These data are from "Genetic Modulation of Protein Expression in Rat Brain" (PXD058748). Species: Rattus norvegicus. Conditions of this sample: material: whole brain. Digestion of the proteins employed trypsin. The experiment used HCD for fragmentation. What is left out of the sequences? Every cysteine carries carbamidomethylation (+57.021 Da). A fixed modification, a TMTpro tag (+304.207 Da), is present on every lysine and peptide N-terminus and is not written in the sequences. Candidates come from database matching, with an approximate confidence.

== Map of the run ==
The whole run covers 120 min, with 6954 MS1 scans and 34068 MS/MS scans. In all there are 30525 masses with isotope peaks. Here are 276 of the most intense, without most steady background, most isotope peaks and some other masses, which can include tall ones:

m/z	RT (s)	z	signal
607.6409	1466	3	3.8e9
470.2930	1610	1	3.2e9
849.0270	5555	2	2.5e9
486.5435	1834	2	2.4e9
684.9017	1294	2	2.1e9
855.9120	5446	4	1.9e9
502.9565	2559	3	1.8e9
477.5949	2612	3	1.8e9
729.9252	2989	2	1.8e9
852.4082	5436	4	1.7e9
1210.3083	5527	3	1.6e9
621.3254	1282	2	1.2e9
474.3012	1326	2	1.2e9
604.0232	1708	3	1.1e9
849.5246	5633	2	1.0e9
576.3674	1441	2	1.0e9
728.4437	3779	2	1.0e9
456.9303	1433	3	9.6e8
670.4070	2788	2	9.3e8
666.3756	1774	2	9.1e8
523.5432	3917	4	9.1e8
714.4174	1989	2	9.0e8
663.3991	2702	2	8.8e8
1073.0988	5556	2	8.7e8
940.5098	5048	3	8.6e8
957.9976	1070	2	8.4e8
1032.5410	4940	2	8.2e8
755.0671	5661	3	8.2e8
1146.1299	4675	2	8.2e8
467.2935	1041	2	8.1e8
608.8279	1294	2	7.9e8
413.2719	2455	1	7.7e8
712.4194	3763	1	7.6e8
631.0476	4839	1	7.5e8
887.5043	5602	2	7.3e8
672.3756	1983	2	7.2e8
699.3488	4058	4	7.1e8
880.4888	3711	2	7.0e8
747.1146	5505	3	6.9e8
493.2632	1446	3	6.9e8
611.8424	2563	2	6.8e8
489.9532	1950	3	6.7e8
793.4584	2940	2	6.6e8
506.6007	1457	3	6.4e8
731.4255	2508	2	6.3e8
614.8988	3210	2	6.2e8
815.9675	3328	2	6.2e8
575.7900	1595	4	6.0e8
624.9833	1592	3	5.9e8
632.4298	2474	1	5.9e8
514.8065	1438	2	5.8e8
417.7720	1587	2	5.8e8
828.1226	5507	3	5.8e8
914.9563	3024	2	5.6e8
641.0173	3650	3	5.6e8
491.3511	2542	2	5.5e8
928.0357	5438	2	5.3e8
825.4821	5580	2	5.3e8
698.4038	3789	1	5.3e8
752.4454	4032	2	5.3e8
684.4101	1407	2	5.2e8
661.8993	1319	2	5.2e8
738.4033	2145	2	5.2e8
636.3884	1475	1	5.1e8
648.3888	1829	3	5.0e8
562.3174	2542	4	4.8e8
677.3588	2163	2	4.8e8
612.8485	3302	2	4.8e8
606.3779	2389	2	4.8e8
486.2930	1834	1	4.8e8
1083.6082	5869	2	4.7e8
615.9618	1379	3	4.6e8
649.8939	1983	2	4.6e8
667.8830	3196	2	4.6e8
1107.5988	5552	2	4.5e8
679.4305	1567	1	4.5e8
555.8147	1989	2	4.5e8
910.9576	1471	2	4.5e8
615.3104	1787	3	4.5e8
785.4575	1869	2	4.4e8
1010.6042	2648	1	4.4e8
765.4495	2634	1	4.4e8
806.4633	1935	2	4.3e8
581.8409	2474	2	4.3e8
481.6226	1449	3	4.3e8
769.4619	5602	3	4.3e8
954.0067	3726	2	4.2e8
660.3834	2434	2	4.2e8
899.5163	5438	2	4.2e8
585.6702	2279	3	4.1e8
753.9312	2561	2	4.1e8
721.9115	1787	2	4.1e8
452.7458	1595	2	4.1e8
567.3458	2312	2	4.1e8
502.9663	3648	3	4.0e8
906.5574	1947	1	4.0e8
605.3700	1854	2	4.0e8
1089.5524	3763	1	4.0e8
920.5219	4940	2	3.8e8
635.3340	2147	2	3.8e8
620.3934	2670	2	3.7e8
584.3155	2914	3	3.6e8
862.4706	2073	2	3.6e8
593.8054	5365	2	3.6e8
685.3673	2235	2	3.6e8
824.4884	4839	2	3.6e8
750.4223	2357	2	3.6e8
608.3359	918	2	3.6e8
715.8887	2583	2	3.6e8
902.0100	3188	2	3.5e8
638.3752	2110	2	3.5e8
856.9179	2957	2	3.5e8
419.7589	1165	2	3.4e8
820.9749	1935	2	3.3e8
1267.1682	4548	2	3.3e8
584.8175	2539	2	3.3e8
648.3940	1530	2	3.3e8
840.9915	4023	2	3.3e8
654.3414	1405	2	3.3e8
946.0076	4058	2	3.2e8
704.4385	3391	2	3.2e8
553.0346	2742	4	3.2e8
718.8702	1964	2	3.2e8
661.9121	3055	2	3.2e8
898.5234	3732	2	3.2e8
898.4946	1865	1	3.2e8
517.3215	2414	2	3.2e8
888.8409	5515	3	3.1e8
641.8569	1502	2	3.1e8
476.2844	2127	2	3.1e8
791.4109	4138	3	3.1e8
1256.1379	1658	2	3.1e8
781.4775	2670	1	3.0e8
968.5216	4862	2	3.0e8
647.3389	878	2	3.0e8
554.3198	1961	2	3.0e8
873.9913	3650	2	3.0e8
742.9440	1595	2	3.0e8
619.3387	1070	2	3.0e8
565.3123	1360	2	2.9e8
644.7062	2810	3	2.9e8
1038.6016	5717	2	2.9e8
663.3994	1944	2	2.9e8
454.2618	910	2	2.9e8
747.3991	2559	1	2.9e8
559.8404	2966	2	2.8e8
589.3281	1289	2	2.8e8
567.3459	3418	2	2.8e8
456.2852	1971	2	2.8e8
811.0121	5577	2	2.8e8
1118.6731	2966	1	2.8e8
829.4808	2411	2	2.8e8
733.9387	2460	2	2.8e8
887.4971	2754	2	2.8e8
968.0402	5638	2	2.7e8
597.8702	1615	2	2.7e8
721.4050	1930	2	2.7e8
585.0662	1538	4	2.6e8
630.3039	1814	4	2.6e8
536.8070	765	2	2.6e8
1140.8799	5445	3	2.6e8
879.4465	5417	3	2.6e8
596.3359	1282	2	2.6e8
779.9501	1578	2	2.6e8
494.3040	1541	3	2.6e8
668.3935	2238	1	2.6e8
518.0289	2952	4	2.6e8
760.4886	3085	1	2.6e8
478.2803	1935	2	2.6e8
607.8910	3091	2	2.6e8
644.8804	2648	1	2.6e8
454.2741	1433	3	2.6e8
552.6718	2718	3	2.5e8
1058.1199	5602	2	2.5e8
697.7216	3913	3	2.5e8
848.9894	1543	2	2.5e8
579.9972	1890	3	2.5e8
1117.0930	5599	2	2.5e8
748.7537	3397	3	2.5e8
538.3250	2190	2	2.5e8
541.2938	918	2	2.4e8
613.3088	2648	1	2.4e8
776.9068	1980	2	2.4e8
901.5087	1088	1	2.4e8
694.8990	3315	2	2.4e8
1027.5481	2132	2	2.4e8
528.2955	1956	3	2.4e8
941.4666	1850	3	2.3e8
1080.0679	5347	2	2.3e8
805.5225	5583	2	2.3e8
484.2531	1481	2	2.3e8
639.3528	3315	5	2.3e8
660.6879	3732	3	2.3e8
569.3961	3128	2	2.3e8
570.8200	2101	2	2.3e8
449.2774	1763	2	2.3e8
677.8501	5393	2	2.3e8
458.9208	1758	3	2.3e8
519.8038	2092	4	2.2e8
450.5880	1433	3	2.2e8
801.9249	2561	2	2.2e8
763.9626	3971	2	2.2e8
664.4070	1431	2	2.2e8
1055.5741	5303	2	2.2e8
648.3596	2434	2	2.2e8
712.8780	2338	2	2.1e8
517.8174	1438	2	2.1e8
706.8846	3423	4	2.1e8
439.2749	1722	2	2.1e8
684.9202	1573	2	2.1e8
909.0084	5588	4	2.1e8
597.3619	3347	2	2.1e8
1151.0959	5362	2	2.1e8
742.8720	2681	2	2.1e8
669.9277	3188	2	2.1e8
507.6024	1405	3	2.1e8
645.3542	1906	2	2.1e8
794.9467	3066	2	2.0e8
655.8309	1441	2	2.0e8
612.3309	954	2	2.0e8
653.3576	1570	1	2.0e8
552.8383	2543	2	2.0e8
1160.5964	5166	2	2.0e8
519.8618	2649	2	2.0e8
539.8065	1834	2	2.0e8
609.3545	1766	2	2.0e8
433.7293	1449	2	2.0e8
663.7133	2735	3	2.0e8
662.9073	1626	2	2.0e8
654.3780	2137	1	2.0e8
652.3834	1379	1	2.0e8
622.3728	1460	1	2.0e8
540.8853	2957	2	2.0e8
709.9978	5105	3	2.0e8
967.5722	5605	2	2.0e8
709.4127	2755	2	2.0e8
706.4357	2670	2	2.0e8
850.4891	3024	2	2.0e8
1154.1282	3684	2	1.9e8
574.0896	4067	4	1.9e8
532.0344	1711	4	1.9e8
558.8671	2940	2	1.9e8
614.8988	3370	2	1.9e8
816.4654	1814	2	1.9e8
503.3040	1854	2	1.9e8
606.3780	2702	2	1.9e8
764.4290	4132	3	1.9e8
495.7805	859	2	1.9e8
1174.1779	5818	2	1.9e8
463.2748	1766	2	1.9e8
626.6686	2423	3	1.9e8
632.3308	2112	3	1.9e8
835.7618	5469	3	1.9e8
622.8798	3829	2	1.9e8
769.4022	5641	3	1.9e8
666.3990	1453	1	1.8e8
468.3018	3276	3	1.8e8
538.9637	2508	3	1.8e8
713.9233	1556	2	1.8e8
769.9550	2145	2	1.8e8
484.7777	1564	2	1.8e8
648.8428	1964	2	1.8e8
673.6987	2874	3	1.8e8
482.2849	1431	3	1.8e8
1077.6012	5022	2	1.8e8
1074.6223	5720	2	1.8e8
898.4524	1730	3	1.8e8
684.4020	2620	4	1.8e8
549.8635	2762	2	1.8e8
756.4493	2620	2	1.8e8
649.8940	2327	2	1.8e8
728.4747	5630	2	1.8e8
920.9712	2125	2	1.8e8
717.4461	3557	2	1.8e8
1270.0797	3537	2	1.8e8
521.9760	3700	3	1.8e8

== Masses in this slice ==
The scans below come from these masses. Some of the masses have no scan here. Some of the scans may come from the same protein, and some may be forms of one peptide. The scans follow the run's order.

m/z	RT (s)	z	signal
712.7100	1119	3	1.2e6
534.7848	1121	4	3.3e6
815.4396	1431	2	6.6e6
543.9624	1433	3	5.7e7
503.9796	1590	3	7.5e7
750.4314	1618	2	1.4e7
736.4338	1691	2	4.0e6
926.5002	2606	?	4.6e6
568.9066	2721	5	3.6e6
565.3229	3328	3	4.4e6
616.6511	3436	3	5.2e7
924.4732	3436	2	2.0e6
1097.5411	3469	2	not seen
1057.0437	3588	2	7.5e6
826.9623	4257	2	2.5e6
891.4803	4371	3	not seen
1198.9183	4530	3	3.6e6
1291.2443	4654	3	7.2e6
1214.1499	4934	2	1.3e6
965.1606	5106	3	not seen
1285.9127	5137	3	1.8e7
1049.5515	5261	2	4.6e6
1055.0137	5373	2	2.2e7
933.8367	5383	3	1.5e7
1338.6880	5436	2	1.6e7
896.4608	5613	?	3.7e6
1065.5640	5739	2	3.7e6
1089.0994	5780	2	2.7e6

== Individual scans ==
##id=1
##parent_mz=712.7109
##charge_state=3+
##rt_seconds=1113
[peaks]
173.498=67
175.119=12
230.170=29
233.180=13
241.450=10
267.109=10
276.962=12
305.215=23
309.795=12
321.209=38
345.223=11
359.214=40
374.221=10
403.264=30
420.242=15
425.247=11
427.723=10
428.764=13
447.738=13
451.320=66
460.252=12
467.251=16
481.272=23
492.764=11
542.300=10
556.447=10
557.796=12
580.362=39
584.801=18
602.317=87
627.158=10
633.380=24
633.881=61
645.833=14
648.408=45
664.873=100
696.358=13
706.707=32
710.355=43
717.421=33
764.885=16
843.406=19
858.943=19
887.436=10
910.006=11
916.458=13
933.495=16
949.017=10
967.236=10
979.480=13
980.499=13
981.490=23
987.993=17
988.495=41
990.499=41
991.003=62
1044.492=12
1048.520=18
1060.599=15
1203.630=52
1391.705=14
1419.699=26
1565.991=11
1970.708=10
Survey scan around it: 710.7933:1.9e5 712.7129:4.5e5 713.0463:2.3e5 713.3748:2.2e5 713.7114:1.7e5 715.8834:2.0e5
Fragment annotation: 451.32 -> y1 +K, 580.36 -> y2 +E, 717.42 -> y3 +H, 359.21 -> y3++, 933.50 -> y5 +SE, 467.25 -> y5++, 1048.52 -> y6 +D, 858.94 -> y12++, 420.24 -> b1 +D, 1203.63 -> b8, 602.32 -> b8++, 645.83 -> b9++ +S, 1419.70 -> b10 +E, 710.36 -> b10++, 843.41 -> b12++ +HE, 1391.71 -> a10, 706.71 -> parent-H2O+++, 305.22 -> intact tag
Leading candidate: DREVNAVDSEHEK (probable, 90%)
Protein: Insulin-degrading enzyme (Ide, P35559)

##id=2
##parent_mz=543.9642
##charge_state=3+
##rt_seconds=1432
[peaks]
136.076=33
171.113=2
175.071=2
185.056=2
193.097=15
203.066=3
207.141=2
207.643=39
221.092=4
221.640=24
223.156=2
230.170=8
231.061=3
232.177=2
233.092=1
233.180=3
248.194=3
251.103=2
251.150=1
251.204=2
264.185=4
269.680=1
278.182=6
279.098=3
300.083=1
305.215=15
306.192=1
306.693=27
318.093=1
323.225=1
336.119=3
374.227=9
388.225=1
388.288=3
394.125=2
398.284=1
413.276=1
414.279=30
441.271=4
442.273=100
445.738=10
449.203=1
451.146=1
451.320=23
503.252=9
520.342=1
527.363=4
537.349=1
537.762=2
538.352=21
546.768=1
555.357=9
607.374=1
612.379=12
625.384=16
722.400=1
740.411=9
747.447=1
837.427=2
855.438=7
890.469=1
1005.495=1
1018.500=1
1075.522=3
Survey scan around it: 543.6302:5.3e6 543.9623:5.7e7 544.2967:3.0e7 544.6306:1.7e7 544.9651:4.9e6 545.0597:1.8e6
Fragment annotation: 451.32 -> y1 +K, 538.35 -> y2 +S, 269.68 -> y2++, 625.38 -> y3 +S, 740.41 -> y4 +D, 855.44 -> y5 +D, 1018.50 -> y6 +Y, 1075.52 -> y7 +G, 442.27 -> b1 +H, 221.64 -> b1++, 555.36 -> b2 +I, 278.18 -> b2++, 612.38 -> b3 +G, 306.69 -> b3++, 388.23 -> b4++ +Y, 890.47 -> b5 +D, 445.74 -> b5++, 1005.50 -> b6 +D, 503.25 -> b6++, 546.77 -> b7++ +S, 520.34 -> y2-H2O, 607.37 -> y3-H2O, 722.40 -> y4-H2O, 837.43 -> y5-H2O, 537.35 -> b2-H2O, 537.76 -> b7-H2O++, 414.28 -> a1, 527.36 -> a2, 171.11 -> int IG, 175.07 -> int SS, 185.06 -> int DS-H2O, 193.10 -> int GY-CO, 203.07 -> int DS, 221.09 -> int GY, 231.06 -> int DD, 251.10 -> int YD-CO, 279.10 -> int YD, 300.08 -> int DDS-H2O, 318.09 -> int DDS, 336.12 -> int GYD, 394.13 -> int YDD, 449.20 -> int IGYD, 451.15 -> int GYDD, 136.08 -> imm(Y), 305.22 -> intact tag
Leading candidate: HIGYDDSSK (confident, 99%)
Protein: S-adenosylmethionine synthase isoform type-2 (Mat2a, P18298)

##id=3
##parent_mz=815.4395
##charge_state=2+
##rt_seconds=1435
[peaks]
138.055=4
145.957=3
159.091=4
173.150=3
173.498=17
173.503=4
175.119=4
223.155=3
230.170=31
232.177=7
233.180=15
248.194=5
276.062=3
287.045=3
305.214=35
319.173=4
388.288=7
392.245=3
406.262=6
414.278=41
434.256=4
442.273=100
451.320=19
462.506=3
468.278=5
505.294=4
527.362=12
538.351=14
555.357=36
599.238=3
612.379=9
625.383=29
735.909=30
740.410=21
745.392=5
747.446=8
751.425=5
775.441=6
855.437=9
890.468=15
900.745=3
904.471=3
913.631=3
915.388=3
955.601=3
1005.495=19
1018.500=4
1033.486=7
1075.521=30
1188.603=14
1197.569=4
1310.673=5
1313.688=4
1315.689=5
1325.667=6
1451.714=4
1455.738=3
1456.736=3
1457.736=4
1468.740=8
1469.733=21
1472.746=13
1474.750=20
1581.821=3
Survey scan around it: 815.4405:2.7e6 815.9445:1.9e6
The same neutral mass as scan 2, in a different charge state and at about the same time. Recurring here: scan 2's b6, y1, y2, y3, y4, y5, y6 and y7.
Fragment annotation: 451.32 -> y1 +K, 538.35 -> y2 +S, 625.38 -> y3 +S, 740.41 -> y4 +D, 855.44 -> y5 +D, 1018.50 -> y6 +Y, 1075.52 -> y7 +G, 1188.60 -> y8 +I, 442.27 -> b1 +H, 555.36 -> b2 +I, 612.38 -> b3 +G, 775.44 -> b4 +Y, 890.47 -> b5 +D, 1005.50 -> b6 +D, 414.28 -> a1, 527.36 -> a2, 747.45 -> a4, 305.21 -> intact tag
Leading candidate: HIGYDDSSK (confident, 99%)
Protein: S-adenosylmethionine synthase isoform type-2 (Mat2a, P18298)

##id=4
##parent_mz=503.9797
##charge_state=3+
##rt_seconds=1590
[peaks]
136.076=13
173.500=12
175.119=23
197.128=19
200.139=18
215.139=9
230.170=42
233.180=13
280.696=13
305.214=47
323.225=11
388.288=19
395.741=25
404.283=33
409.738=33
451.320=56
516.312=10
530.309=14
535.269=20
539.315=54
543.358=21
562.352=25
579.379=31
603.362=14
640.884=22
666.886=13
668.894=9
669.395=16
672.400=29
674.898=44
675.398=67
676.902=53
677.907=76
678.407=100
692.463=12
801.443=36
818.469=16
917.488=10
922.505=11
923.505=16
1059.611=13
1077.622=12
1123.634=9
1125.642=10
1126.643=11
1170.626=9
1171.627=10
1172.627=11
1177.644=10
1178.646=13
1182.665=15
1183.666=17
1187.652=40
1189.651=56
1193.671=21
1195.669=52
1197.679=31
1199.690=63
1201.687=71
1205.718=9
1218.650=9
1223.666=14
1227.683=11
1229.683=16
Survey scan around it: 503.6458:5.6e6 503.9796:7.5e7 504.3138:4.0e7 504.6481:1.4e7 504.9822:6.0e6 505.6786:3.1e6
Fragment annotation: 451.32 -> y1 +K, 579.38 -> y2 +Q, 692.46 -> y3 +I, 404.28 -> b1 +V, 280.70 -> b2++ +R, 818.47 -> b4 +EE, 409.74 -> b4++, 1059.61 -> b6 +IQ, 530.31 -> b6++, 562.35 -> y2-NH3, 543.36 -> b2-NH3, 672.40 -> b3-NH3, 801.44 -> b4-NH3, 305.21 -> intact tag
Leading candidate: VREEIQK (probable, 95%)
Protein: Apolipoprotein A-IV (Apoa4, P02651)

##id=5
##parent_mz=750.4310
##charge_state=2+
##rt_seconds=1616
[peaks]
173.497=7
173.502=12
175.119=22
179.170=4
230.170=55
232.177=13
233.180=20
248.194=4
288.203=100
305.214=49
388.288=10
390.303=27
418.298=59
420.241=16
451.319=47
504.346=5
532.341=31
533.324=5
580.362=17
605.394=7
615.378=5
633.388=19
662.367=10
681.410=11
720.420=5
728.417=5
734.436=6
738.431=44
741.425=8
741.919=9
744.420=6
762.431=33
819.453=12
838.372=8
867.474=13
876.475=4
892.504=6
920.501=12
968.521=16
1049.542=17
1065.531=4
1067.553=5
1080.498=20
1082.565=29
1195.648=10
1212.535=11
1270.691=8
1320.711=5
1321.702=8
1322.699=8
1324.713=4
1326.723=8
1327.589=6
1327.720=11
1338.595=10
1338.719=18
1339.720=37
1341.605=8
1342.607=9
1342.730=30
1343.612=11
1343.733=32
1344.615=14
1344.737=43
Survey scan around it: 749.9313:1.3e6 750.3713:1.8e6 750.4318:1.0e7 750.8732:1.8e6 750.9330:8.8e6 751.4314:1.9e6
Fragment annotation: 451.32 -> y1 +K, 580.36 -> y2 +E, 681.41 -> y3 +T, 738.43 -> y4 +G, 867.47 -> y5 +E, 968.52 -> y6 +T, 1082.57 -> y7 +N, 418.30 -> b1 +L, 532.34 -> b2 +N, 633.39 -> b3 +T, 762.43 -> b4 +E, 819.45 -> b5 +G, 920.50 -> b6 +T, 1049.54 -> b7 +E, 720.42 -> y4-H2O, 1065.53 -> y7-NH3, 615.38 -> b3-H2O, 744.42 -> b4-H2O, 390.30 -> a1, 504.35 -> a2, 605.39 -> a3, 734.44 -> a4, 892.50 -> a6, 741.43 -> parent-H2O++, 741.92 -> parent-NH3++, 305.21 -> intact tag
Leading candidate: LNTEGTEK (confident, 99%)
Protein: ADAM metallopeptidase domain 23 (Adam23, A0A8I6AMQ9)
Another precursor seems to contribute: DLETSCSDIR, charge 2, m/z 750.37; its peaks: 175.12 -> y1, 288.20 -> y2, 533.32 -> b2, 662.37 -> b3, 838.37 -> y7, 1080.50 -> y9, 1212.54 -> b8

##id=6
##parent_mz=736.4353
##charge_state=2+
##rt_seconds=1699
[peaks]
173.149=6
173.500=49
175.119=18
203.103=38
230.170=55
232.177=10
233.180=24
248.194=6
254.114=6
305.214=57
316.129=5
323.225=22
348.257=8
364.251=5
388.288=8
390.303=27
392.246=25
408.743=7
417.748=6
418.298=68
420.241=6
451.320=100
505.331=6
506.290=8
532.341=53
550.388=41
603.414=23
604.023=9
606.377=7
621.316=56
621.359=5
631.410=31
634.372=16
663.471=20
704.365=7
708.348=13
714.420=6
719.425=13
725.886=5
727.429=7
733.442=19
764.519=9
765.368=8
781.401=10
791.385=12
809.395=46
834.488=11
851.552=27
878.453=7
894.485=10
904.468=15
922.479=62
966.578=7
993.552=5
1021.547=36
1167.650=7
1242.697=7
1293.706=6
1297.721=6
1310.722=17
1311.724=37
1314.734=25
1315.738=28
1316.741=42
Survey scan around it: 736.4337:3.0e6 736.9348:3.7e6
Fragment annotation: 451.32 -> y1 +K, 550.39 -> y2 +V, 663.47 -> y3 +I, 764.52 -> y4 +T, 851.55 -> y5 +S, 966.58 -> y6 +D, 392.25 -> b1 +S, 506.29 -> b2 +N, 621.32 -> b3 +D, 708.35 -> b4 +S, 809.40 -> b5 +T, 922.48 -> b6 +I, 1021.55 -> b7 +V, 791.39 -> b5-H2O, 904.47 -> b6-H2O, 364.25 -> a1, 781.40 -> a5, 894.49 -> a6, 993.55 -> a7, 727.43 -> parent-H2O++, 305.21 -> intact tag
Leading candidate: SNDSTIVK (confident, 99%)
Protein: Dedicator of cytokinesis 10 (Dock10, A0ABK0KZN9)

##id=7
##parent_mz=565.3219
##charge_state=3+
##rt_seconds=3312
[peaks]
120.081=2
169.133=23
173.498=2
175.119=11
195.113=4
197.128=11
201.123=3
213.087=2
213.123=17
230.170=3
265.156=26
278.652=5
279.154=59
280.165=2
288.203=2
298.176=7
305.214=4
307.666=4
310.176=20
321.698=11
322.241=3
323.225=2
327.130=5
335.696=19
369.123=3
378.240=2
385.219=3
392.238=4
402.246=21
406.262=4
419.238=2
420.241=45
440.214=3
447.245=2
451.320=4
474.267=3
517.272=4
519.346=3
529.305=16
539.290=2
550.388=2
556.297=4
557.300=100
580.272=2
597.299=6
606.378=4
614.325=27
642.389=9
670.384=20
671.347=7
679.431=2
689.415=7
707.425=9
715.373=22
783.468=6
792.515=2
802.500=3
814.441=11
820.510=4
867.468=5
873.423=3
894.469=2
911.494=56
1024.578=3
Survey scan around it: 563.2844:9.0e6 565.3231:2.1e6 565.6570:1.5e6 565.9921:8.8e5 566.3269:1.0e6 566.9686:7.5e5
Fragment annotation: 175.12 -> y1 +R, 288.20 -> y2 +I, 402.25 -> y3 +N, 517.27 -> y4 +D, 614.33 -> y5 +P, 307.67 -> y5++, 715.37 -> y6 +T, 814.44 -> y7 +V, 911.49 -> y8 +P, 1024.58 -> y9 +L, 420.24 -> b1 +D, 557.30 -> b2 +H, 279.15 -> b2++, 670.38 -> b3 +L, 335.70 -> b3++, 783.47 -> b4 +L, 392.24 -> b4++, 385.22 -> y3-NH3, 597.30 -> y5-NH3, 894.47 -> y8-NH3, 447.25 -> y8-H2O++, 539.29 -> b2-H2O, 529.31 -> a2, 642.39 -> a3, 169.13 -> int PV-CO, 197.13 -> int PV, 201.12 -> int VT, 213.09 -> int PD, 280.17 -> int PVT-H2O, 298.18 -> int PVT, 327.13 -> int PDN, 440.21 -> int PDNI, 305.21 -> intact tag
Leading candidate: DHLLPVTPDNIR (confident, 99%)
Protein: Inter-alpha-trypsin inhibitor heavy chain 5 (Itih5, M0RAR2)

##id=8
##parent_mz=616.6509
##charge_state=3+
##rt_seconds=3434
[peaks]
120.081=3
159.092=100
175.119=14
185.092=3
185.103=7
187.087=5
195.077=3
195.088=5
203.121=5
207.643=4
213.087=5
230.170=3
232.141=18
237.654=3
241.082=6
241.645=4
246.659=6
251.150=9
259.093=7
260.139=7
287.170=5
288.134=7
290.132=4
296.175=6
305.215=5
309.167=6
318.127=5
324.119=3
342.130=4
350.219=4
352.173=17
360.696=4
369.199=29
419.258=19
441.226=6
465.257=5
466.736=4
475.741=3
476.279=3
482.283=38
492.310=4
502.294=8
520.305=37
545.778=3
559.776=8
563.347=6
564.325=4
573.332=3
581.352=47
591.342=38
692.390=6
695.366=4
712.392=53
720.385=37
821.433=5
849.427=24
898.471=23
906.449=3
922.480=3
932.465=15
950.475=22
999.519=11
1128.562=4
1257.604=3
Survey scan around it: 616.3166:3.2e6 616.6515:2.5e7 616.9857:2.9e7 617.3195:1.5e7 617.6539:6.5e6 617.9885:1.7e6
Fragment annotation: 175.12 -> y1 +R, 232.14 -> y2 +G, 369.20 -> y3 +H, 185.10 -> y3++, 482.28 -> y4 +I, 241.65 -> y4++, 581.35 -> y5 +V, 712.39 -> y6 +M, 898.47 -> y7 +W, 999.52 -> y8 +T, 1128.56 -> y9 +E, 1257.60 -> y10 +E, 419.26 -> b1 +N, 520.31 -> b2 +T, 591.34 -> b3 +A, 720.39 -> b4 +E, 849.43 -> b5 +E, 950.48 -> b6 +T, 352.17 -> y3-NH3, 465.26 -> y4-NH3, 564.33 -> y5-NH3, 695.37 -> y6-NH3, 441.23 -> y7-NH3++, 502.29 -> b2-H2O, 573.33 -> b3-H2O, 932.47 -> b6-H2O, 492.31 -> a2, 563.35 -> a3, 692.39 -> a4, 821.43 -> a5, 922.48 -> a6, 195.09 -> int HG, 241.08 -> int EE-H2O, 251.15 -> int IH, 259.09 -> int EE, 260.14 -> int TW-CO, 288.13 -> int TW, 290.13 -> int WM-CO, 318.13 -> int WM, 350.22 -> int VIH, 159.09 -> imm(W), 305.22 -> intact tag
Leading candidate: NTAEETWMVIHGR (confident, 99%)
Protein: Cytochrome b5 type B (Cyb5b, P04166)

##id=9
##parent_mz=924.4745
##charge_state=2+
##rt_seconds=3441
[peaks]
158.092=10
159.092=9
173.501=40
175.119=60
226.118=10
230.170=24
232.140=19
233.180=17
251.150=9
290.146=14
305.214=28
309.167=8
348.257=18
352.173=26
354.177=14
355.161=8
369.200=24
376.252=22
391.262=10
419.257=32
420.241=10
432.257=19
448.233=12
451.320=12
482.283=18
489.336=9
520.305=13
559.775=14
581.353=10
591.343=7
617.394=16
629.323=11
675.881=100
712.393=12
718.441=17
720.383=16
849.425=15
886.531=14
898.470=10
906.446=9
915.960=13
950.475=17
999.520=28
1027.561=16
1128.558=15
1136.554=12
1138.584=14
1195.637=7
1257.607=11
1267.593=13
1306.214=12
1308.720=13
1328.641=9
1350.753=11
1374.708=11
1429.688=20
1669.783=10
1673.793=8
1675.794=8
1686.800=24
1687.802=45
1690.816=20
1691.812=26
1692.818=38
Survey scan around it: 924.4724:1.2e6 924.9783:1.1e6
The same neutral mass as scan 8, at another charge and at about the same time. The peaks in common include that scan's y3, y4, y5, y6, y7, y8, y9 and y10.
Fragment annotation: 175.12 -> y1 +R, 232.14 -> y2 +G, 369.20 -> y3 +H, 482.28 -> y4 +I, 581.35 -> y5 +V, 712.39 -> y6 +M, 898.47 -> y7 +W, 999.52 -> y8 +T, 1128.56 -> y9 +E, 1257.61 -> y10 +E, 1328.64 -> y11 +A, 1429.69 -> y12 +T, 419.26 -> b1 +N, 520.31 -> b2 +T, 591.34 -> b3 +A, 720.38 -> b4 +E, 849.43 -> b5 +E, 950.48 -> b6 +T, 1136.55 -> b7 +W, 1267.59 -> b8 +M, 158.09 -> y1-NH3, 352.17 -> y3-NH3, 391.26 -> a1, 915.96 -> parent-NH3++, 159.09 -> imm(W), 305.21 -> intact tag
Leading candidate: NTAEETWMVIHGR (confident, 99%)
Protein: Cytochrome b5 type B (Cyb5b, P04166)

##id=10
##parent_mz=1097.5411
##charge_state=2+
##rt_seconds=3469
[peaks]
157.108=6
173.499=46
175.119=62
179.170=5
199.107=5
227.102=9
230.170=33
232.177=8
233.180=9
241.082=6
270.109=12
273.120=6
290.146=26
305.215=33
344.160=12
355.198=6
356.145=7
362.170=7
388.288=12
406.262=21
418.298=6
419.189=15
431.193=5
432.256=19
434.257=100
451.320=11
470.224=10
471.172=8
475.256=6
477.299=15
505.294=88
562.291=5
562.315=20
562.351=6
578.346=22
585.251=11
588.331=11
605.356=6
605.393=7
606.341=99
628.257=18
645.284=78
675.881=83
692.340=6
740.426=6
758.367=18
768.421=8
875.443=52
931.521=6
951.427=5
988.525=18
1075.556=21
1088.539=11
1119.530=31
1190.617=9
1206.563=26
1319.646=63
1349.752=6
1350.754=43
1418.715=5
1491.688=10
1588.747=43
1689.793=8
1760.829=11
Fragment annotation: 175.12 -> y1 +R, 290.15 -> y2 +D, 419.19 -> y3 +E, 645.28 -> y5 +PE, 758.37 -> y6 +I, 1119.53 -> y9 +PYT, 1206.56 -> y10 +S, 1319.65 -> y11 +I, 1491.69 -> y13 +GD, 1588.75 -> y14 +P, 1689.79 -> y15 +T, 1760.83 -> y16 +A, 434.26 -> b1 +E, 505.29 -> b2 +A, 606.34 -> b3 +T, 875.44 -> b6 +PGD, 988.53 -> b7 +I, 1075.56 -> b8 +S, 157.11 -> y1-H2O, 273.12 -> y2-NH3, 628.26 -> y5-NH3, 588.33 -> b3-H2O, 1418.72 -> b11-H2O, 406.26 -> a1, 477.30 -> a2, 578.35 -> a3, 1088.54 -> parent-H2O++, 199.11 -> int TP, 227.10 -> int PE, 270.11 -> int PGD, 344.16 -> int PYT-H2O, 356.15 -> int PEE, 362.17 -> int PYT, 470.22 -> int PGDIS, 471.17 -> int PEED, 475.26 -> int PYTI, 305.22 -> intact tag
Leading candidate: EATPGDISPYTIPEEDR (confident, 99%)
Protein: Importin 7 (Predicted), isoform CRA_c (Ipo7, A6I801)

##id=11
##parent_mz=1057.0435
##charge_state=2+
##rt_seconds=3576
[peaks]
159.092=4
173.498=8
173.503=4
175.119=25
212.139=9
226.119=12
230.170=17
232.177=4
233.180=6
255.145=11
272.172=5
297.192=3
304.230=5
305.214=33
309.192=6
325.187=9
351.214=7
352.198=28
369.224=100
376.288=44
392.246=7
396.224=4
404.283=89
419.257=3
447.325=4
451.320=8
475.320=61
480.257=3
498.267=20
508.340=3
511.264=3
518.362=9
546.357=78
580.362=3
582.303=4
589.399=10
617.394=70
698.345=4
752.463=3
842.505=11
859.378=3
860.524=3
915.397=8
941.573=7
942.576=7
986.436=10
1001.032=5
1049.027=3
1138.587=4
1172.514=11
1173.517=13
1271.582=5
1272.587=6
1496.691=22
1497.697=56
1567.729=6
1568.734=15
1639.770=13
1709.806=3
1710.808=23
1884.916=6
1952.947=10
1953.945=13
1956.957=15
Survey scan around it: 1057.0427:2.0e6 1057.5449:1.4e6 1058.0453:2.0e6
Fragment annotation: 175.12 -> y1 +R, 272.17 -> y2 +P, 369.22 -> y3 +P, 498.27 -> y4 +E, 698.35 -> y6 +AE, 915.40 -> y8 +GC, 986.44 -> y9 +A, 1172.51 -> y10 +W, 1271.58 -> y11 +V, 1496.69 -> y13 +PQ, 1567.73 -> y14 +A, 1709.81 -> y16 +AA, 404.28 -> b1 +V, 475.32 -> b2 +A, 546.36 -> b3 +A, 617.39 -> b4 +A, 842.51 -> b6 +PQ, 941.57 -> b7 +V, 255.15 -> y2-NH3, 351.21 -> y3-H2O, 352.20 -> y3-NH3, 480.26 -> y4-H2O, 376.29 -> a1, 447.33 -> a2, 518.36 -> a3, 589.40 -> a4, 226.12 -> int PQ, 325.19 -> int PQV, 396.22 -> int APQV, 511.26 -> int PQVW, 582.30 -> int PQVWA, 159.09 -> imm(W), 305.21 -> intact tag, 942.58 -> b7 13C, 1173.52 -> y10 13C, 1272.59 -> y11 13C
Leading candidate: VAAAPQVWAGCAEEPPR (confident, 99%)
Protein: Drebrin (Dbn1, Q07266)

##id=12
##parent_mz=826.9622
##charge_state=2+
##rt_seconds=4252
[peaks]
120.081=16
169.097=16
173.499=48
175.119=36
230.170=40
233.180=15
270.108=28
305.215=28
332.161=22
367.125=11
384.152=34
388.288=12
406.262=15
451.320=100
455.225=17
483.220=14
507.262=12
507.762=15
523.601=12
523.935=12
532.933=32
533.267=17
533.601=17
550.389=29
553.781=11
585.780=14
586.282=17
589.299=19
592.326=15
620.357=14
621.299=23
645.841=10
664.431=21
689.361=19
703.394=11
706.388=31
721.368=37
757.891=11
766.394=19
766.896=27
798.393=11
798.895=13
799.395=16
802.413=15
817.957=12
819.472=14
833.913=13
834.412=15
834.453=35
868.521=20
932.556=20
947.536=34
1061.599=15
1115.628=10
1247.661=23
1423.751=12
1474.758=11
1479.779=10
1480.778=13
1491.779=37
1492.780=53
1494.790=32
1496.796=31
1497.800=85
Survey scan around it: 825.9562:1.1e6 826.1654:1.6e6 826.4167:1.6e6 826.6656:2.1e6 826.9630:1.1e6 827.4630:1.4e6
Fragment annotation: 175.12 -> y1 +R, 706.39 -> y6, 819.47 -> y7 +L, 932.56 -> y8 +I, 1061.60 -> y9 +E, 1247.66 -> y11 +GE, 406.26 -> b1 +T, 592.33 -> b3 +GE, 721.37 -> b4 +E, 834.45 -> b5 +I, 947.54 -> b6 +L, 1115.63 -> b8 +PA, 689.36 -> y6-NH3, 817.96 -> parent-H2O++, 332.16 -> int PAY, 305.22 -> intact tag
Leading candidate: TGEEILPAYLSR (confident, 99%)
Protein: Ral GTPase activating protein non-catalytic subunit beta (Ralgapb, A0ABK0L3R6)

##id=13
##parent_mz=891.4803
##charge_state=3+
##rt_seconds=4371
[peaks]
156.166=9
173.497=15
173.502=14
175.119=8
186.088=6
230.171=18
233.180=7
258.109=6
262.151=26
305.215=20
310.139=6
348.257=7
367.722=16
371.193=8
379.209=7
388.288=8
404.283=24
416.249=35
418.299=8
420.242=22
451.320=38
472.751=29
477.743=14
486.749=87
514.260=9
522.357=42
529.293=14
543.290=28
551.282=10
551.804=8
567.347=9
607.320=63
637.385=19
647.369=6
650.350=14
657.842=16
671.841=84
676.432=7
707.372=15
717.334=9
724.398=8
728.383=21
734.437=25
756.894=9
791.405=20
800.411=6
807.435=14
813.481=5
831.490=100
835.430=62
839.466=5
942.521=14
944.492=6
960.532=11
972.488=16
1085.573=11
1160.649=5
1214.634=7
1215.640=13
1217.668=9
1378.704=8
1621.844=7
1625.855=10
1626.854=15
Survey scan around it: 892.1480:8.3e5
Fragment annotation: 451.32 -> y1 +K, 522.36 -> y2 +A, 637.39 -> y3 +D, 734.44 -> y4 +P, 367.72 -> y4++, 831.49 -> y5 +P, 416.25 -> y5++, 960.53 -> y6 +E, 1160.65 -> y8 +SI, 1217.67 -> y9 +G, 420.24 -> b1 +D, 551.28 -> b2 +M, 650.35 -> b3 +V, 707.37 -> b4 +G, 835.43 -> b5 +Q, 972.49 -> b6 +H, 486.75 -> b6++, 1085.57 -> b7 +L, 543.29 -> b7++, 607.32 -> b8++ +Q, 671.84 -> b9++ +E, 728.38 -> b10++ +I, 756.89 -> b11++ +G, 800.41 -> b12++ +S, 813.48 -> y5-H2O, 942.52 -> y6-H2O, 477.74 -> b6-H2O++, 791.41 -> b12-H2O++, 807.44 -> a5, 944.49 -> a6, 186.09 -> int GQ, 258.11 -> int QE, 310.14 -> int PPD, 371.19 -> int LQE, 379.21 -> int QHL, 305.22 -> intact tag
Leading candidate: DMVGQHLQEIGSIEPPDAK (confident, 99%)
Protein: Sad1 and UNC84 domain containing 1 (Sun1, A0A8I6A5F2)

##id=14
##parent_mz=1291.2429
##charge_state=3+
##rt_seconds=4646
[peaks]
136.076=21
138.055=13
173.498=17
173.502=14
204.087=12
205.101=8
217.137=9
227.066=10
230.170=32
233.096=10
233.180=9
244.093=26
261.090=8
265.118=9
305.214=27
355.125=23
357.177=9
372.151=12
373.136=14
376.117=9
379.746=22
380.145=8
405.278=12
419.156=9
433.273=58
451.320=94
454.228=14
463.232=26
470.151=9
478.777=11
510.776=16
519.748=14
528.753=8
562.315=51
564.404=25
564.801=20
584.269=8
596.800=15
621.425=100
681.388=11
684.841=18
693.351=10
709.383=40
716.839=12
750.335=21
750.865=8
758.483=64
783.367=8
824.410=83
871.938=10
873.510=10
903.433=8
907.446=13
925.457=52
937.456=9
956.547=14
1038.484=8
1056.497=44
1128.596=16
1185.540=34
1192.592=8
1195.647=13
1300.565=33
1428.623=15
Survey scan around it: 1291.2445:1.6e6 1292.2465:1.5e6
Fragment annotation: 451.32 -> y1 +K, 564.40 -> y2 +L, 621.43 -> y3 +G, 758.48 -> y4 +H, 379.75 -> y4++, 873.51 -> y5 +D, 510.78 -> y6++ +M[Oxidation], 1192.59 -> y8 +GD, 596.80 -> y8++, 903.43 -> y13++, 433.27 -> b1 +Q, 562.32 -> b2 +E, 709.38 -> b3 +F, 824.41 -> b4 +D, 925.46 -> b5 +T, 1056.50 -> b6 +M, 1185.54 -> b7 +E, 1300.57 -> b8 +D, 1428.62 -> b9 +Q, 956.55 -> y6-CH4SO, 478.78 -> y6-CH4SO++, 1128.60 -> y8-CH4SO, 564.80 -> y8-CH4SO++, 716.84 -> y10-NH3++, 907.45 -> b5-H2O, 1038.48 -> b6-H2O, 405.28 -> a1, 681.39 -> a3, 205.10 -> int TM-CO, 233.10 -> int TM, 244.09 -> int DQ, 261.09 -> int ME, 265.12 -> int YT, 355.13 -> int EDQ-H2O, 357.18 -> int LQD, 372.15 -> int QDQ, 373.14 -> int EDQ, 376.12 -> int MED, 380.15 -> int DYT, 136.08 -> imm(Y), 305.21 -> intact tag
Leading candidate: QEFDTMEDQAGDYTMLQDQEGDM[Oxidation]DHGLK (confident, 99%)
Protein: Microtubule-associated protein tau (Mapt, P19332)

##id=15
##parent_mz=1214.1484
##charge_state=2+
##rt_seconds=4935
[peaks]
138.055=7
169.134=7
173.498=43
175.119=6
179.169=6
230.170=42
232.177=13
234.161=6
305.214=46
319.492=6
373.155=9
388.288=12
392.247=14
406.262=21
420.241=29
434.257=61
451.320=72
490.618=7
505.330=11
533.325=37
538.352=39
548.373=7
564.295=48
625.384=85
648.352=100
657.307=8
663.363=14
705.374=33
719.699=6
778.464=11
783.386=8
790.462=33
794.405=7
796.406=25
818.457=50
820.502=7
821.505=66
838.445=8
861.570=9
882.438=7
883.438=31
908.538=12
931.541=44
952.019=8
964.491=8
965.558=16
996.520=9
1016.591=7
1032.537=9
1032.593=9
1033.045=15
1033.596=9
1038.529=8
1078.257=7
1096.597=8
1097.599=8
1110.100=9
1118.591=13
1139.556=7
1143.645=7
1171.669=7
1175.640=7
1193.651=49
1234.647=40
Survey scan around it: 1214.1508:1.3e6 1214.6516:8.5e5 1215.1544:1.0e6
Fragment annotation: 451.32 -> y1 +K, 538.35 -> y2 +S, 625.38 -> y3 +S, 821.51 -> y5 +PV, 908.54 -> y6 +S, 965.56 -> y7 +G, 1096.60 -> y8 +M, 1193.65 -> y9 +P, 434.26 -> b1 +E, 533.33 -> b2 +V, 648.35 -> b3 +D, 705.37 -> b4 +G, 818.46 -> b5 +L, 931.54 -> b6 +L, 1032.59 -> b7 +T, 1234.65 -> b9 +SD, 1175.64 -> y9-H2O, 406.26 -> a1, 505.33 -> a2, 790.46 -> a5, 373.16 -> int PMGS, 305.21 -> intact tag, 1033.60 -> b7 13C, 1097.60 -> y8 13C
Leading candidate: EVDGLLTSDPMGSPVSSK (confident, 99%)
Protein: Ataxin 2-like (Atxn2l, A0A0G2JYE0)

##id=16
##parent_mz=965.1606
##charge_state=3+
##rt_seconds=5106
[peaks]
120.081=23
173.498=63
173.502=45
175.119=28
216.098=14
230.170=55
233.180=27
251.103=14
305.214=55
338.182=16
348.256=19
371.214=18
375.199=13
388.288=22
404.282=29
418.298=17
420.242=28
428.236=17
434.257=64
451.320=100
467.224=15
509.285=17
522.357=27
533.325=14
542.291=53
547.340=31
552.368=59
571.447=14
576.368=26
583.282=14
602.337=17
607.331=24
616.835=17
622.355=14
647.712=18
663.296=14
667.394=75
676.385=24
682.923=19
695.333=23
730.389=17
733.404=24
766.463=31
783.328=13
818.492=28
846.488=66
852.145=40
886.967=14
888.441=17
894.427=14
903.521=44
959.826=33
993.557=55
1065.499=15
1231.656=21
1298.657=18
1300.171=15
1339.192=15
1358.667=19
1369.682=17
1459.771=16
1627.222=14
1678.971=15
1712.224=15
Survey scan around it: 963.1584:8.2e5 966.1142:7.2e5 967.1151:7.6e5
Fragment annotation: 451.32 -> y1 +K, 552.37 -> y2 +T, 667.39 -> y3 +D, 766.46 -> y4 +V, 903.52 -> y5 +H, 509.29 -> y6++ +N, 616.84 -> y8++ +NT, 434.26 -> b1 +E, 547.34 -> b2 +L, 676.39 -> b3 +E, 733.40 -> b4 +G, 846.49 -> b5 +L, 993.56 -> b6 +F, 1231.66 -> b8 +HT, 1459.77 -> b10 +ID, 730.39 -> b10++, 888.44 -> b13++ +SDN, 607.33 -> b8-H2O++, 818.49 -> a5, 216.10 -> int NT, 467.22 -> int HTID, 120.08 -> imm(F), 305.21 -> intact tag
Leading candidate: ELEGLFHTIDSDNTNHVDTK (confident, 99%)
Protein: N-terminal EF-hand calcium-binding protein 2 (Necab2, F1LQY6)

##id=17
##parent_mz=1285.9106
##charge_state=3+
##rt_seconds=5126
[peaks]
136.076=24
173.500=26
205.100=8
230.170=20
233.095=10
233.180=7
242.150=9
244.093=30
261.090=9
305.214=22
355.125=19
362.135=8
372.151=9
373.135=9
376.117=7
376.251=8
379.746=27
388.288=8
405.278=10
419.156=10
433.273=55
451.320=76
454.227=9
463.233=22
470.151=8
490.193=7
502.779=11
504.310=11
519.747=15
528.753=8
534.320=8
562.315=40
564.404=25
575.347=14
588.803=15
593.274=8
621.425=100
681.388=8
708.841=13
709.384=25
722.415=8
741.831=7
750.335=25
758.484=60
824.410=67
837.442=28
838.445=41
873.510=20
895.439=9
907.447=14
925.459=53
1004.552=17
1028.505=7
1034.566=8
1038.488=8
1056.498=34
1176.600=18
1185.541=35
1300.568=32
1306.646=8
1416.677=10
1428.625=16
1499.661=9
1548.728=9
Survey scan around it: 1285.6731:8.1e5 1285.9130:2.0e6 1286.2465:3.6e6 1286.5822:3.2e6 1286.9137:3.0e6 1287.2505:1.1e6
Relative to scan 14, the neutral mass is about 16.00 Da lighter. Recurring here: scan 14's b8, b9, y1, y2, y3, y4, y4++ and y5. Moved by the same mass, divided by the ion's charge: that scan's y6++ to 502.78, y8 to 1176.60, y8++ to 588.80, y13++ to 895.44.
Fragment annotation: 451.32 -> y1 +K, 564.40 -> y2 +L, 621.43 -> y3 +G, 758.48 -> y4 +H, 379.75 -> y4++, 873.51 -> y5 +D, 1004.55 -> y6 +M, 502.78 -> y6++, 1176.60 -> y8 +GD, 588.80 -> y8++, 1548.73 -> y11 +DQE, 895.44 -> y13++ +LQ, 433.27 -> b1 +Q, 562.32 -> b2 +E, 709.38 -> b3 +F, 824.41 -> b4 +D, 925.46 -> b5 +T, 1056.50 -> b6 +M, 1185.54 -> b7 +E, 1300.57 -> b8 +D, 1428.63 -> b9 +Q, 1499.66 -> b10 +A, 1416.68 -> y10-NH3, 708.84 -> y10-NH3++, 907.45 -> b5-H2O, 1038.49 -> b6-H2O, 405.28 -> a1, 534.32 -> a2, 681.39 -> a3, 1028.51 -> a6, 205.10 -> int TM-CO, 233.10 -> int TM, 242.15 -> int LQ, 244.09 -> int DQ, 261.09 -> int ME, 355.13 -> int EDQ-H2O, 362.14 -> int TME, 372.15 -> int QDQ, 373.14 -> int EDQ, 376.12 -> int MED, 136.08 -> imm(Y), 305.21 -> intact tag
Leading candidate: QEFDTMEDQAGDYTMLQDQEGDMDHGLK (confident, 99%)
Protein: Microtubule-associated protein tau (Mapt, P19332)

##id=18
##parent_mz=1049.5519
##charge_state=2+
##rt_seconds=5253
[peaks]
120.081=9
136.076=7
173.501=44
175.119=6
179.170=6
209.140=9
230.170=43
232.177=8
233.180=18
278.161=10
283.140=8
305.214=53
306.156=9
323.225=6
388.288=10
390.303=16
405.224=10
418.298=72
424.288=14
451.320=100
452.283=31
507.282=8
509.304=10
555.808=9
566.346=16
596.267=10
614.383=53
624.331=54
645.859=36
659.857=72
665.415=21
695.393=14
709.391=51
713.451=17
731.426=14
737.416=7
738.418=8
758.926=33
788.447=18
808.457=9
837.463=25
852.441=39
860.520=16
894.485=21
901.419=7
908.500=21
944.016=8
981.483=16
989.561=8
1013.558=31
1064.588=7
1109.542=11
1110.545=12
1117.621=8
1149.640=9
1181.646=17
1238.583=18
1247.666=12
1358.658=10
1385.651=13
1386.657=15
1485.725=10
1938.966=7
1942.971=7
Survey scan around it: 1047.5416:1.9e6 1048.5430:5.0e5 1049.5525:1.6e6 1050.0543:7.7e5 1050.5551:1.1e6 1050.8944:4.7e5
Fragment annotation: 451.32 -> y1 +K, 614.38 -> y2 +Y, 713.45 -> y3 +V, 860.52 -> y4 +F, 989.56 -> y5 +E, 1117.62 -> y6 +Q, 452.28 -> b1 +F, 509.30 -> b2 +G, 624.33 -> b3 +D, 737.42 -> b4 +L, 852.44 -> b5 +D, 981.48 -> b6 +E, 1109.54 -> b7 +Q, 1238.58 -> b8 +E, 1385.65 -> b9 +F, 424.29 -> a1, 120.08 -> imm(F), 136.08 -> imm(Y), 305.21 -> intact tag, 1110.55 -> b7 13C, 1386.66 -> b9 13C
Leading candidate: FGDLDEQEFVYK (confident, 99%)
Protein: Dedicator of cytokinesis 7 (Dock7, A0A8I6ACL2)

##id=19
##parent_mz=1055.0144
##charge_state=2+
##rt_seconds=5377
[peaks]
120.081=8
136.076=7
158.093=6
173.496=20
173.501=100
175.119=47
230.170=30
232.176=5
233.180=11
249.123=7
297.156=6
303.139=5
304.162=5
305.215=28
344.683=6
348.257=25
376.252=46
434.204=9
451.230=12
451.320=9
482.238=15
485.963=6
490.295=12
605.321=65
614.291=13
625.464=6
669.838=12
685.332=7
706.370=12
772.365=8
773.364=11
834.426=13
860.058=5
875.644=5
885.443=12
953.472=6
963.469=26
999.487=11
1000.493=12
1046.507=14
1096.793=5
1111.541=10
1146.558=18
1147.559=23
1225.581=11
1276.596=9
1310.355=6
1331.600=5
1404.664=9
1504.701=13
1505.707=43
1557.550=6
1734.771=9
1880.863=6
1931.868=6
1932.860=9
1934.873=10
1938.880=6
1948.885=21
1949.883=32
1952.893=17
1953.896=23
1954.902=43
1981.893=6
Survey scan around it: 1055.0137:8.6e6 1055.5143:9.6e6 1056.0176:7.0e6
Fragment annotation: 175.12 -> y1 +R, 304.16 -> y2 +E, 451.23 -> y3 +F, 614.29 -> y4 +Y, 685.33 -> y5 +A, 772.37 -> y6 +S, 885.44 -> y7 +L, 999.49 -> y8 +N, 1146.56 -> y9 +F, 1504.70 -> y12 +TQE, 376.25 -> b1 +A, 490.30 -> b2 +N, 605.32 -> b3 +D, 706.37 -> b4 +T, 834.43 -> b5 +Q, 963.47 -> b6 +E, 158.09 -> y1-NH3, 434.20 -> y3-NH3, 348.26 -> a1, 1046.51 -> parent-NH3++, 120.08 -> imm(F), 136.08 -> imm(Y), 305.22 -> intact tag, 1000.49 -> y8 13C, 1147.56 -> y9 13C
Leading candidate: ANDTQEFNLSAYFER (confident, 99%)
Protein: Dual specificity protein phosphatase (Dusp3, A0ABK0LDS2)

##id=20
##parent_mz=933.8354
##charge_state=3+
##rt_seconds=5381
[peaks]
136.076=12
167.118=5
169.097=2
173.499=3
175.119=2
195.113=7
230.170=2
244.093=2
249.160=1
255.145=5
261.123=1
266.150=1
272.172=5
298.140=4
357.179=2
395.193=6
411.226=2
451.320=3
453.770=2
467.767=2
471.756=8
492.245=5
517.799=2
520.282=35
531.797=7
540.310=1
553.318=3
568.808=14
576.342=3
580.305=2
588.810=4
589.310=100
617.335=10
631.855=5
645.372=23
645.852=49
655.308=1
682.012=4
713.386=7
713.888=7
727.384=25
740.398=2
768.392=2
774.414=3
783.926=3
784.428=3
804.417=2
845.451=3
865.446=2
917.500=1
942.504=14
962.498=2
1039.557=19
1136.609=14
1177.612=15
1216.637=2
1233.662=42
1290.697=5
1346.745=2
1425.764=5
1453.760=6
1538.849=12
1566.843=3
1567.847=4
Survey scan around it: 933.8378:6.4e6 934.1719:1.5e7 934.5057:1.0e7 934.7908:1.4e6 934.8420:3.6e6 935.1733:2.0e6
Fragment annotation: 175.12 -> y1 +R, 272.17 -> y2 +P, 645.37 -> y5 +PYI, 774.41 -> y6 +E, 845.45 -> y7 +A, 942.50 -> y8 +P, 471.76 -> y8++, 1039.56 -> y9 +P, 520.28 -> y9++, 1136.61 -> y10 +P, 568.81 -> y10++, 1233.66 -> y11 +P, 617.34 -> y11++, 1346.75 -> y12 +I, 576.34 -> b2 +RD, 411.23 -> b5++ +SSA, 467.77 -> b6++ +L, 531.80 -> b7++ +Q, 1177.61 -> b8 +D, 589.31 -> b8++, 1290.70 -> b9 +L, 645.85 -> b9++, 1453.76 -> b10 +Y, 727.38 -> b10++, 1566.84 -> b11 +I, 783.93 -> b11++, 255.15 -> y2-NH3, 266.15 -> y4-NH3++, 1216.64 -> y11-NH3, 804.42 -> b5-NH3, 917.50 -> b6-NH3, 580.31 -> b8-H2O++, 1425.76 -> a10, 1538.85 -> a11, 167.12 -> int PP-CO, 169.10 -> int PA, 195.11 -> int PP, 244.09 -> int QD, 261.12 -> int PY, 298.14 -> int PAE, 357.18 -> int LQD, 395.19 -> int PPAE, 492.25 -> int PPPAE, 655.31 -> int PPAEPY, 136.08 -> imm(Y), 784.43 -> b11++ 13C, 1567.85 -> b11 13C
Leading candidate: RDSSALQDLYIPPPPAEPYIPR (confident, 99%)
Protein: Connector enhancer of kinase suppressor of ras 2 (Cnksr2, Q9Z1T4)

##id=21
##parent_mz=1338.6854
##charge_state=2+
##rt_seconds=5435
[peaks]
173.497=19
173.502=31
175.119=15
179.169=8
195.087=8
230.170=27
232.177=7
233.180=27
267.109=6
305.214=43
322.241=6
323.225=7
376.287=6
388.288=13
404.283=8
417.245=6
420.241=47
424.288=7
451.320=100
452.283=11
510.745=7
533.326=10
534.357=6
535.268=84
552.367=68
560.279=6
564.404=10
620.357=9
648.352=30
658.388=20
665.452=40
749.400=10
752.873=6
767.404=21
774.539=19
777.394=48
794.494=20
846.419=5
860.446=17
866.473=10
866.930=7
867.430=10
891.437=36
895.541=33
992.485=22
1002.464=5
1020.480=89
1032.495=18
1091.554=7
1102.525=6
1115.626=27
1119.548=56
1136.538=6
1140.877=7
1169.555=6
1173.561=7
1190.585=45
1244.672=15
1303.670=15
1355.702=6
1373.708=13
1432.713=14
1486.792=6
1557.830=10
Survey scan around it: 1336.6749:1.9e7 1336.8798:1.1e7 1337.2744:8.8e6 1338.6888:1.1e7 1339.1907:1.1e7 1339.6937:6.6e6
Fragment annotation: 451.32 -> y1 +K, 552.37 -> y2 +T, 665.45 -> y3 +L, 794.49 -> y4 +E, 895.54 -> y5 +T, 1115.63 -> y7 +GY, 1244.67 -> y8 +E, 1373.71 -> y9 +E, 1486.79 -> y10 +L, 1557.83 -> y11 +A, 420.24 -> b1 +D, 535.27 -> b2 +D, 648.35 -> b3 +L, 777.39 -> b4 +E, 891.44 -> b5 +N, 1020.48 -> b6 +E, 1119.55 -> b7 +V, 1190.59 -> b8 +A, 1303.67 -> b9 +L, 1432.71 -> b10 +E, 534.36 -> y2-H2O, 1355.70 -> y9-H2O, 1002.46 -> b6-H2O, 1102.53 -> b7-NH3, 1173.56 -> b8-NH3, 620.36 -> a3, 749.40 -> a4, 992.49 -> a6, 1091.55 -> a7, 305.21 -> intact tag
Leading candidate: DDLENEVALEEGYTELTK (confident, 99%)
Protein: Proenkephalin-B (Pdyn, A6HQ68)

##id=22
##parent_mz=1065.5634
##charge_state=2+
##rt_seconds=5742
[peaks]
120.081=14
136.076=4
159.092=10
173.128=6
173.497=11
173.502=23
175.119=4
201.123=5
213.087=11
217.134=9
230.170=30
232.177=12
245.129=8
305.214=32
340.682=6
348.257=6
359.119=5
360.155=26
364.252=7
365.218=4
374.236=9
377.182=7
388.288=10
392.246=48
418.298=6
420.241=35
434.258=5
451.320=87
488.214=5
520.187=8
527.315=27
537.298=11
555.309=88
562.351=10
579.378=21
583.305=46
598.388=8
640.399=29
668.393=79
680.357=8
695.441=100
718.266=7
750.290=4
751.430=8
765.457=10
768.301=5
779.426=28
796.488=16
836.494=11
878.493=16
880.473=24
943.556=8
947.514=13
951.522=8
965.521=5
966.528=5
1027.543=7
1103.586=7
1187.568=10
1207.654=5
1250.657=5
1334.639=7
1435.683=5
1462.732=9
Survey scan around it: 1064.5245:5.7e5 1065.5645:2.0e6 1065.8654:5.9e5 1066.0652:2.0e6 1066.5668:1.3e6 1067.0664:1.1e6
Fragment annotation: 451.32 -> y1 +K, 598.39 -> y2 +F, 695.44 -> y3 +P, 796.49 -> y4 +T, 943.56 -> y5 +F, 1103.59 -> y6 +C, 1250.66 -> y7 +F, 1462.73 -> y9 +PD, 392.25 -> b1 +S, 555.31 -> b2 +Y, 668.39 -> b3 +L, 880.47 -> b5 +PD, 1027.54 -> b6 +F, 1187.57 -> b7 +C, 1334.64 -> b8 +F, 1435.68 -> b9 +T, 537.30 -> b2-H2O, 364.25 -> a1, 527.32 -> a2, 640.40 -> a3, 213.09 -> int PD, 217.13 -> int PF-CO, 245.13 -> int PF, 360.16 -> int PDF, 520.19 -> int PDFC, 768.30 -> int PDFCFT, 120.08 -> imm(F), 136.08 -> imm(Y), 305.21 -> intact tag
Leading candidate: SYLPDFCFTPFK (confident, 99%)
Protein: GDP-L-fucose synthase (Gfus, G3V762)

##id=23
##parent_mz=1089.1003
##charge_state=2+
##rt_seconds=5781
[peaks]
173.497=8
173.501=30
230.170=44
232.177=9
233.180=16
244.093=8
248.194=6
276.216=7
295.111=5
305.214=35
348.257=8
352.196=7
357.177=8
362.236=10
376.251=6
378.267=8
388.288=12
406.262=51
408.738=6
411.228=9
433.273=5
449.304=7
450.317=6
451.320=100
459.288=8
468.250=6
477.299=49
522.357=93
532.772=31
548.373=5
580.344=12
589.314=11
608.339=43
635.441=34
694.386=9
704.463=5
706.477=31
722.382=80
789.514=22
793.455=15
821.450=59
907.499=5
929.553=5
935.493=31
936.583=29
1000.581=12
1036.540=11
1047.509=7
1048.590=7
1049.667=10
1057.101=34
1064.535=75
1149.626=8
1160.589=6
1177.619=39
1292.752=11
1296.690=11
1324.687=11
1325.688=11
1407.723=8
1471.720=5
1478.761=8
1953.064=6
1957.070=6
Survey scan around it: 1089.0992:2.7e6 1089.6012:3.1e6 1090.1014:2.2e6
Fragment annotation: 451.32 -> y1 +K, 522.36 -> y2 +A, 635.44 -> y3 +I, 706.48 -> y4 +A, 1000.58 -> y6 +FM[Oxidation], 406.26 -> b1 +T, 477.30 -> b2 +A, 608.34 -> b3 +M, 722.38 -> b4 +N, 821.45 -> b5 +V, 935.49 -> b6 +N, 1064.54 -> b7 +E, 1177.62 -> b8 +I, 1324.69 -> b9 +F, 1471.72 -> b10 +M[Oxidation], 789.51 -> y5-CH4SO, 936.58 -> y6-CH4SO, 1049.67 -> y7-CH4SO, 1292.75 -> y9-CH4SO, 459.29 -> b2-H2O, 1047.51 -> b7-NH3, 1160.59 -> b8-NH3, 1407.72 -> b10-CH4SO, 1478.76 -> b11-CH4SO, 378.27 -> a1, 449.30 -> a2, 580.34 -> a3, 694.39 -> a4, 793.46 -> a5, 907.50 -> a6, 1036.54 -> a7, 1149.63 -> a8, 1296.69 -> a9, 1057.10 -> parent-CH4SO++, 244.09 -> int NE, 295.11 -> int FM[Oxidation], 357.18 -> int NEI, 305.21 -> intact tag, 1325.69 -> b9 13C
Leading candidate: TAMNVNEIFM[Oxidation]AIAK (confident, 99%)
Protein: small monomeric GTPase (Rab5c, F7ERX6)

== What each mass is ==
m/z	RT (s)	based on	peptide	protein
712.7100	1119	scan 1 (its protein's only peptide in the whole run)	DREVNAVDSEHEK	Ide (rests on one peptide)
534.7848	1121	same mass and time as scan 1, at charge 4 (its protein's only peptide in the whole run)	DREVNAVDSEHEK	Ide (rests on one peptide)
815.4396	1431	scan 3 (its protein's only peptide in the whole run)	HIGYDDSSK	Mat2a (rests on one peptide)
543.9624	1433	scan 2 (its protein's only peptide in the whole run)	HIGYDDSSK	Mat2a (rests on one peptide)
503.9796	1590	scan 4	VREEIQK	Apoa4
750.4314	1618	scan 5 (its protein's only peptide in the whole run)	LNTEGTEK	Adam23 (rests on one peptide)
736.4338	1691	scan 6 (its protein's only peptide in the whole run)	SNDSTIVK	Dock10 (rests on one peptide)
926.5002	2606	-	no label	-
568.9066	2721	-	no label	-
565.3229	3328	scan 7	DHLLPVTPDNIR	Itih5
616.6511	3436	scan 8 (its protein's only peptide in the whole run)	NTAEETWMVIHGR	Cyb5b (rests on one peptide)
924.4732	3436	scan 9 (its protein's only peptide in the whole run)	NTAEETWMVIHGR	Cyb5b (rests on one peptide)
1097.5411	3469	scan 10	EATPGDISPYTIPEEDR	Ipo7
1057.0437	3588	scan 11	VAAAPQVWAGCAEEPPR	Dbn1
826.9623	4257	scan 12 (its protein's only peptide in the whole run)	TGEEILPAYLSR	Ralgapb (rests on one peptide)
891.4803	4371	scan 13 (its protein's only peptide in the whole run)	DMVGQHLQEIGSIEPPDAK	Sun1 (rests on one peptide)
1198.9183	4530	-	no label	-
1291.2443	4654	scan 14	QEFDTMEDQAGDYTMLQDQEGDM[Oxidation]DHGLK	Mapt
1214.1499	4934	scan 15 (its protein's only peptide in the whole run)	EVDGLLTSDPMGSPVSSK	Atxn2l (rests on one peptide)
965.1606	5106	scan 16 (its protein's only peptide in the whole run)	ELEGLFHTIDSDNTNHVDTK	Necab2 (rests on one peptide)
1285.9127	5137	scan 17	QEFDTMEDQAGDYTMLQDQEGDMDHGLK	Mapt
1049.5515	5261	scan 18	FGDLDEQEFVYK	Dock7
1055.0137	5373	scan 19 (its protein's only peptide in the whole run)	ANDTQEFNLSAYFER	Dusp3 (rests on one peptide)
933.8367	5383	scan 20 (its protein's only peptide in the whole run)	RDSSALQDLYIPPPPAEPYIPR	Cnksr2 (rests on one peptide)
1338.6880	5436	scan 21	DDLENEVALEEGYTELTK	Pdyn
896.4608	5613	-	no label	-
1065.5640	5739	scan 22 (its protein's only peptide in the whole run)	SYLPDFCFTPFK	Gfus (rests on one peptide)
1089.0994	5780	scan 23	TAMNVNEIFM[Oxidation]AIAK	Rab5c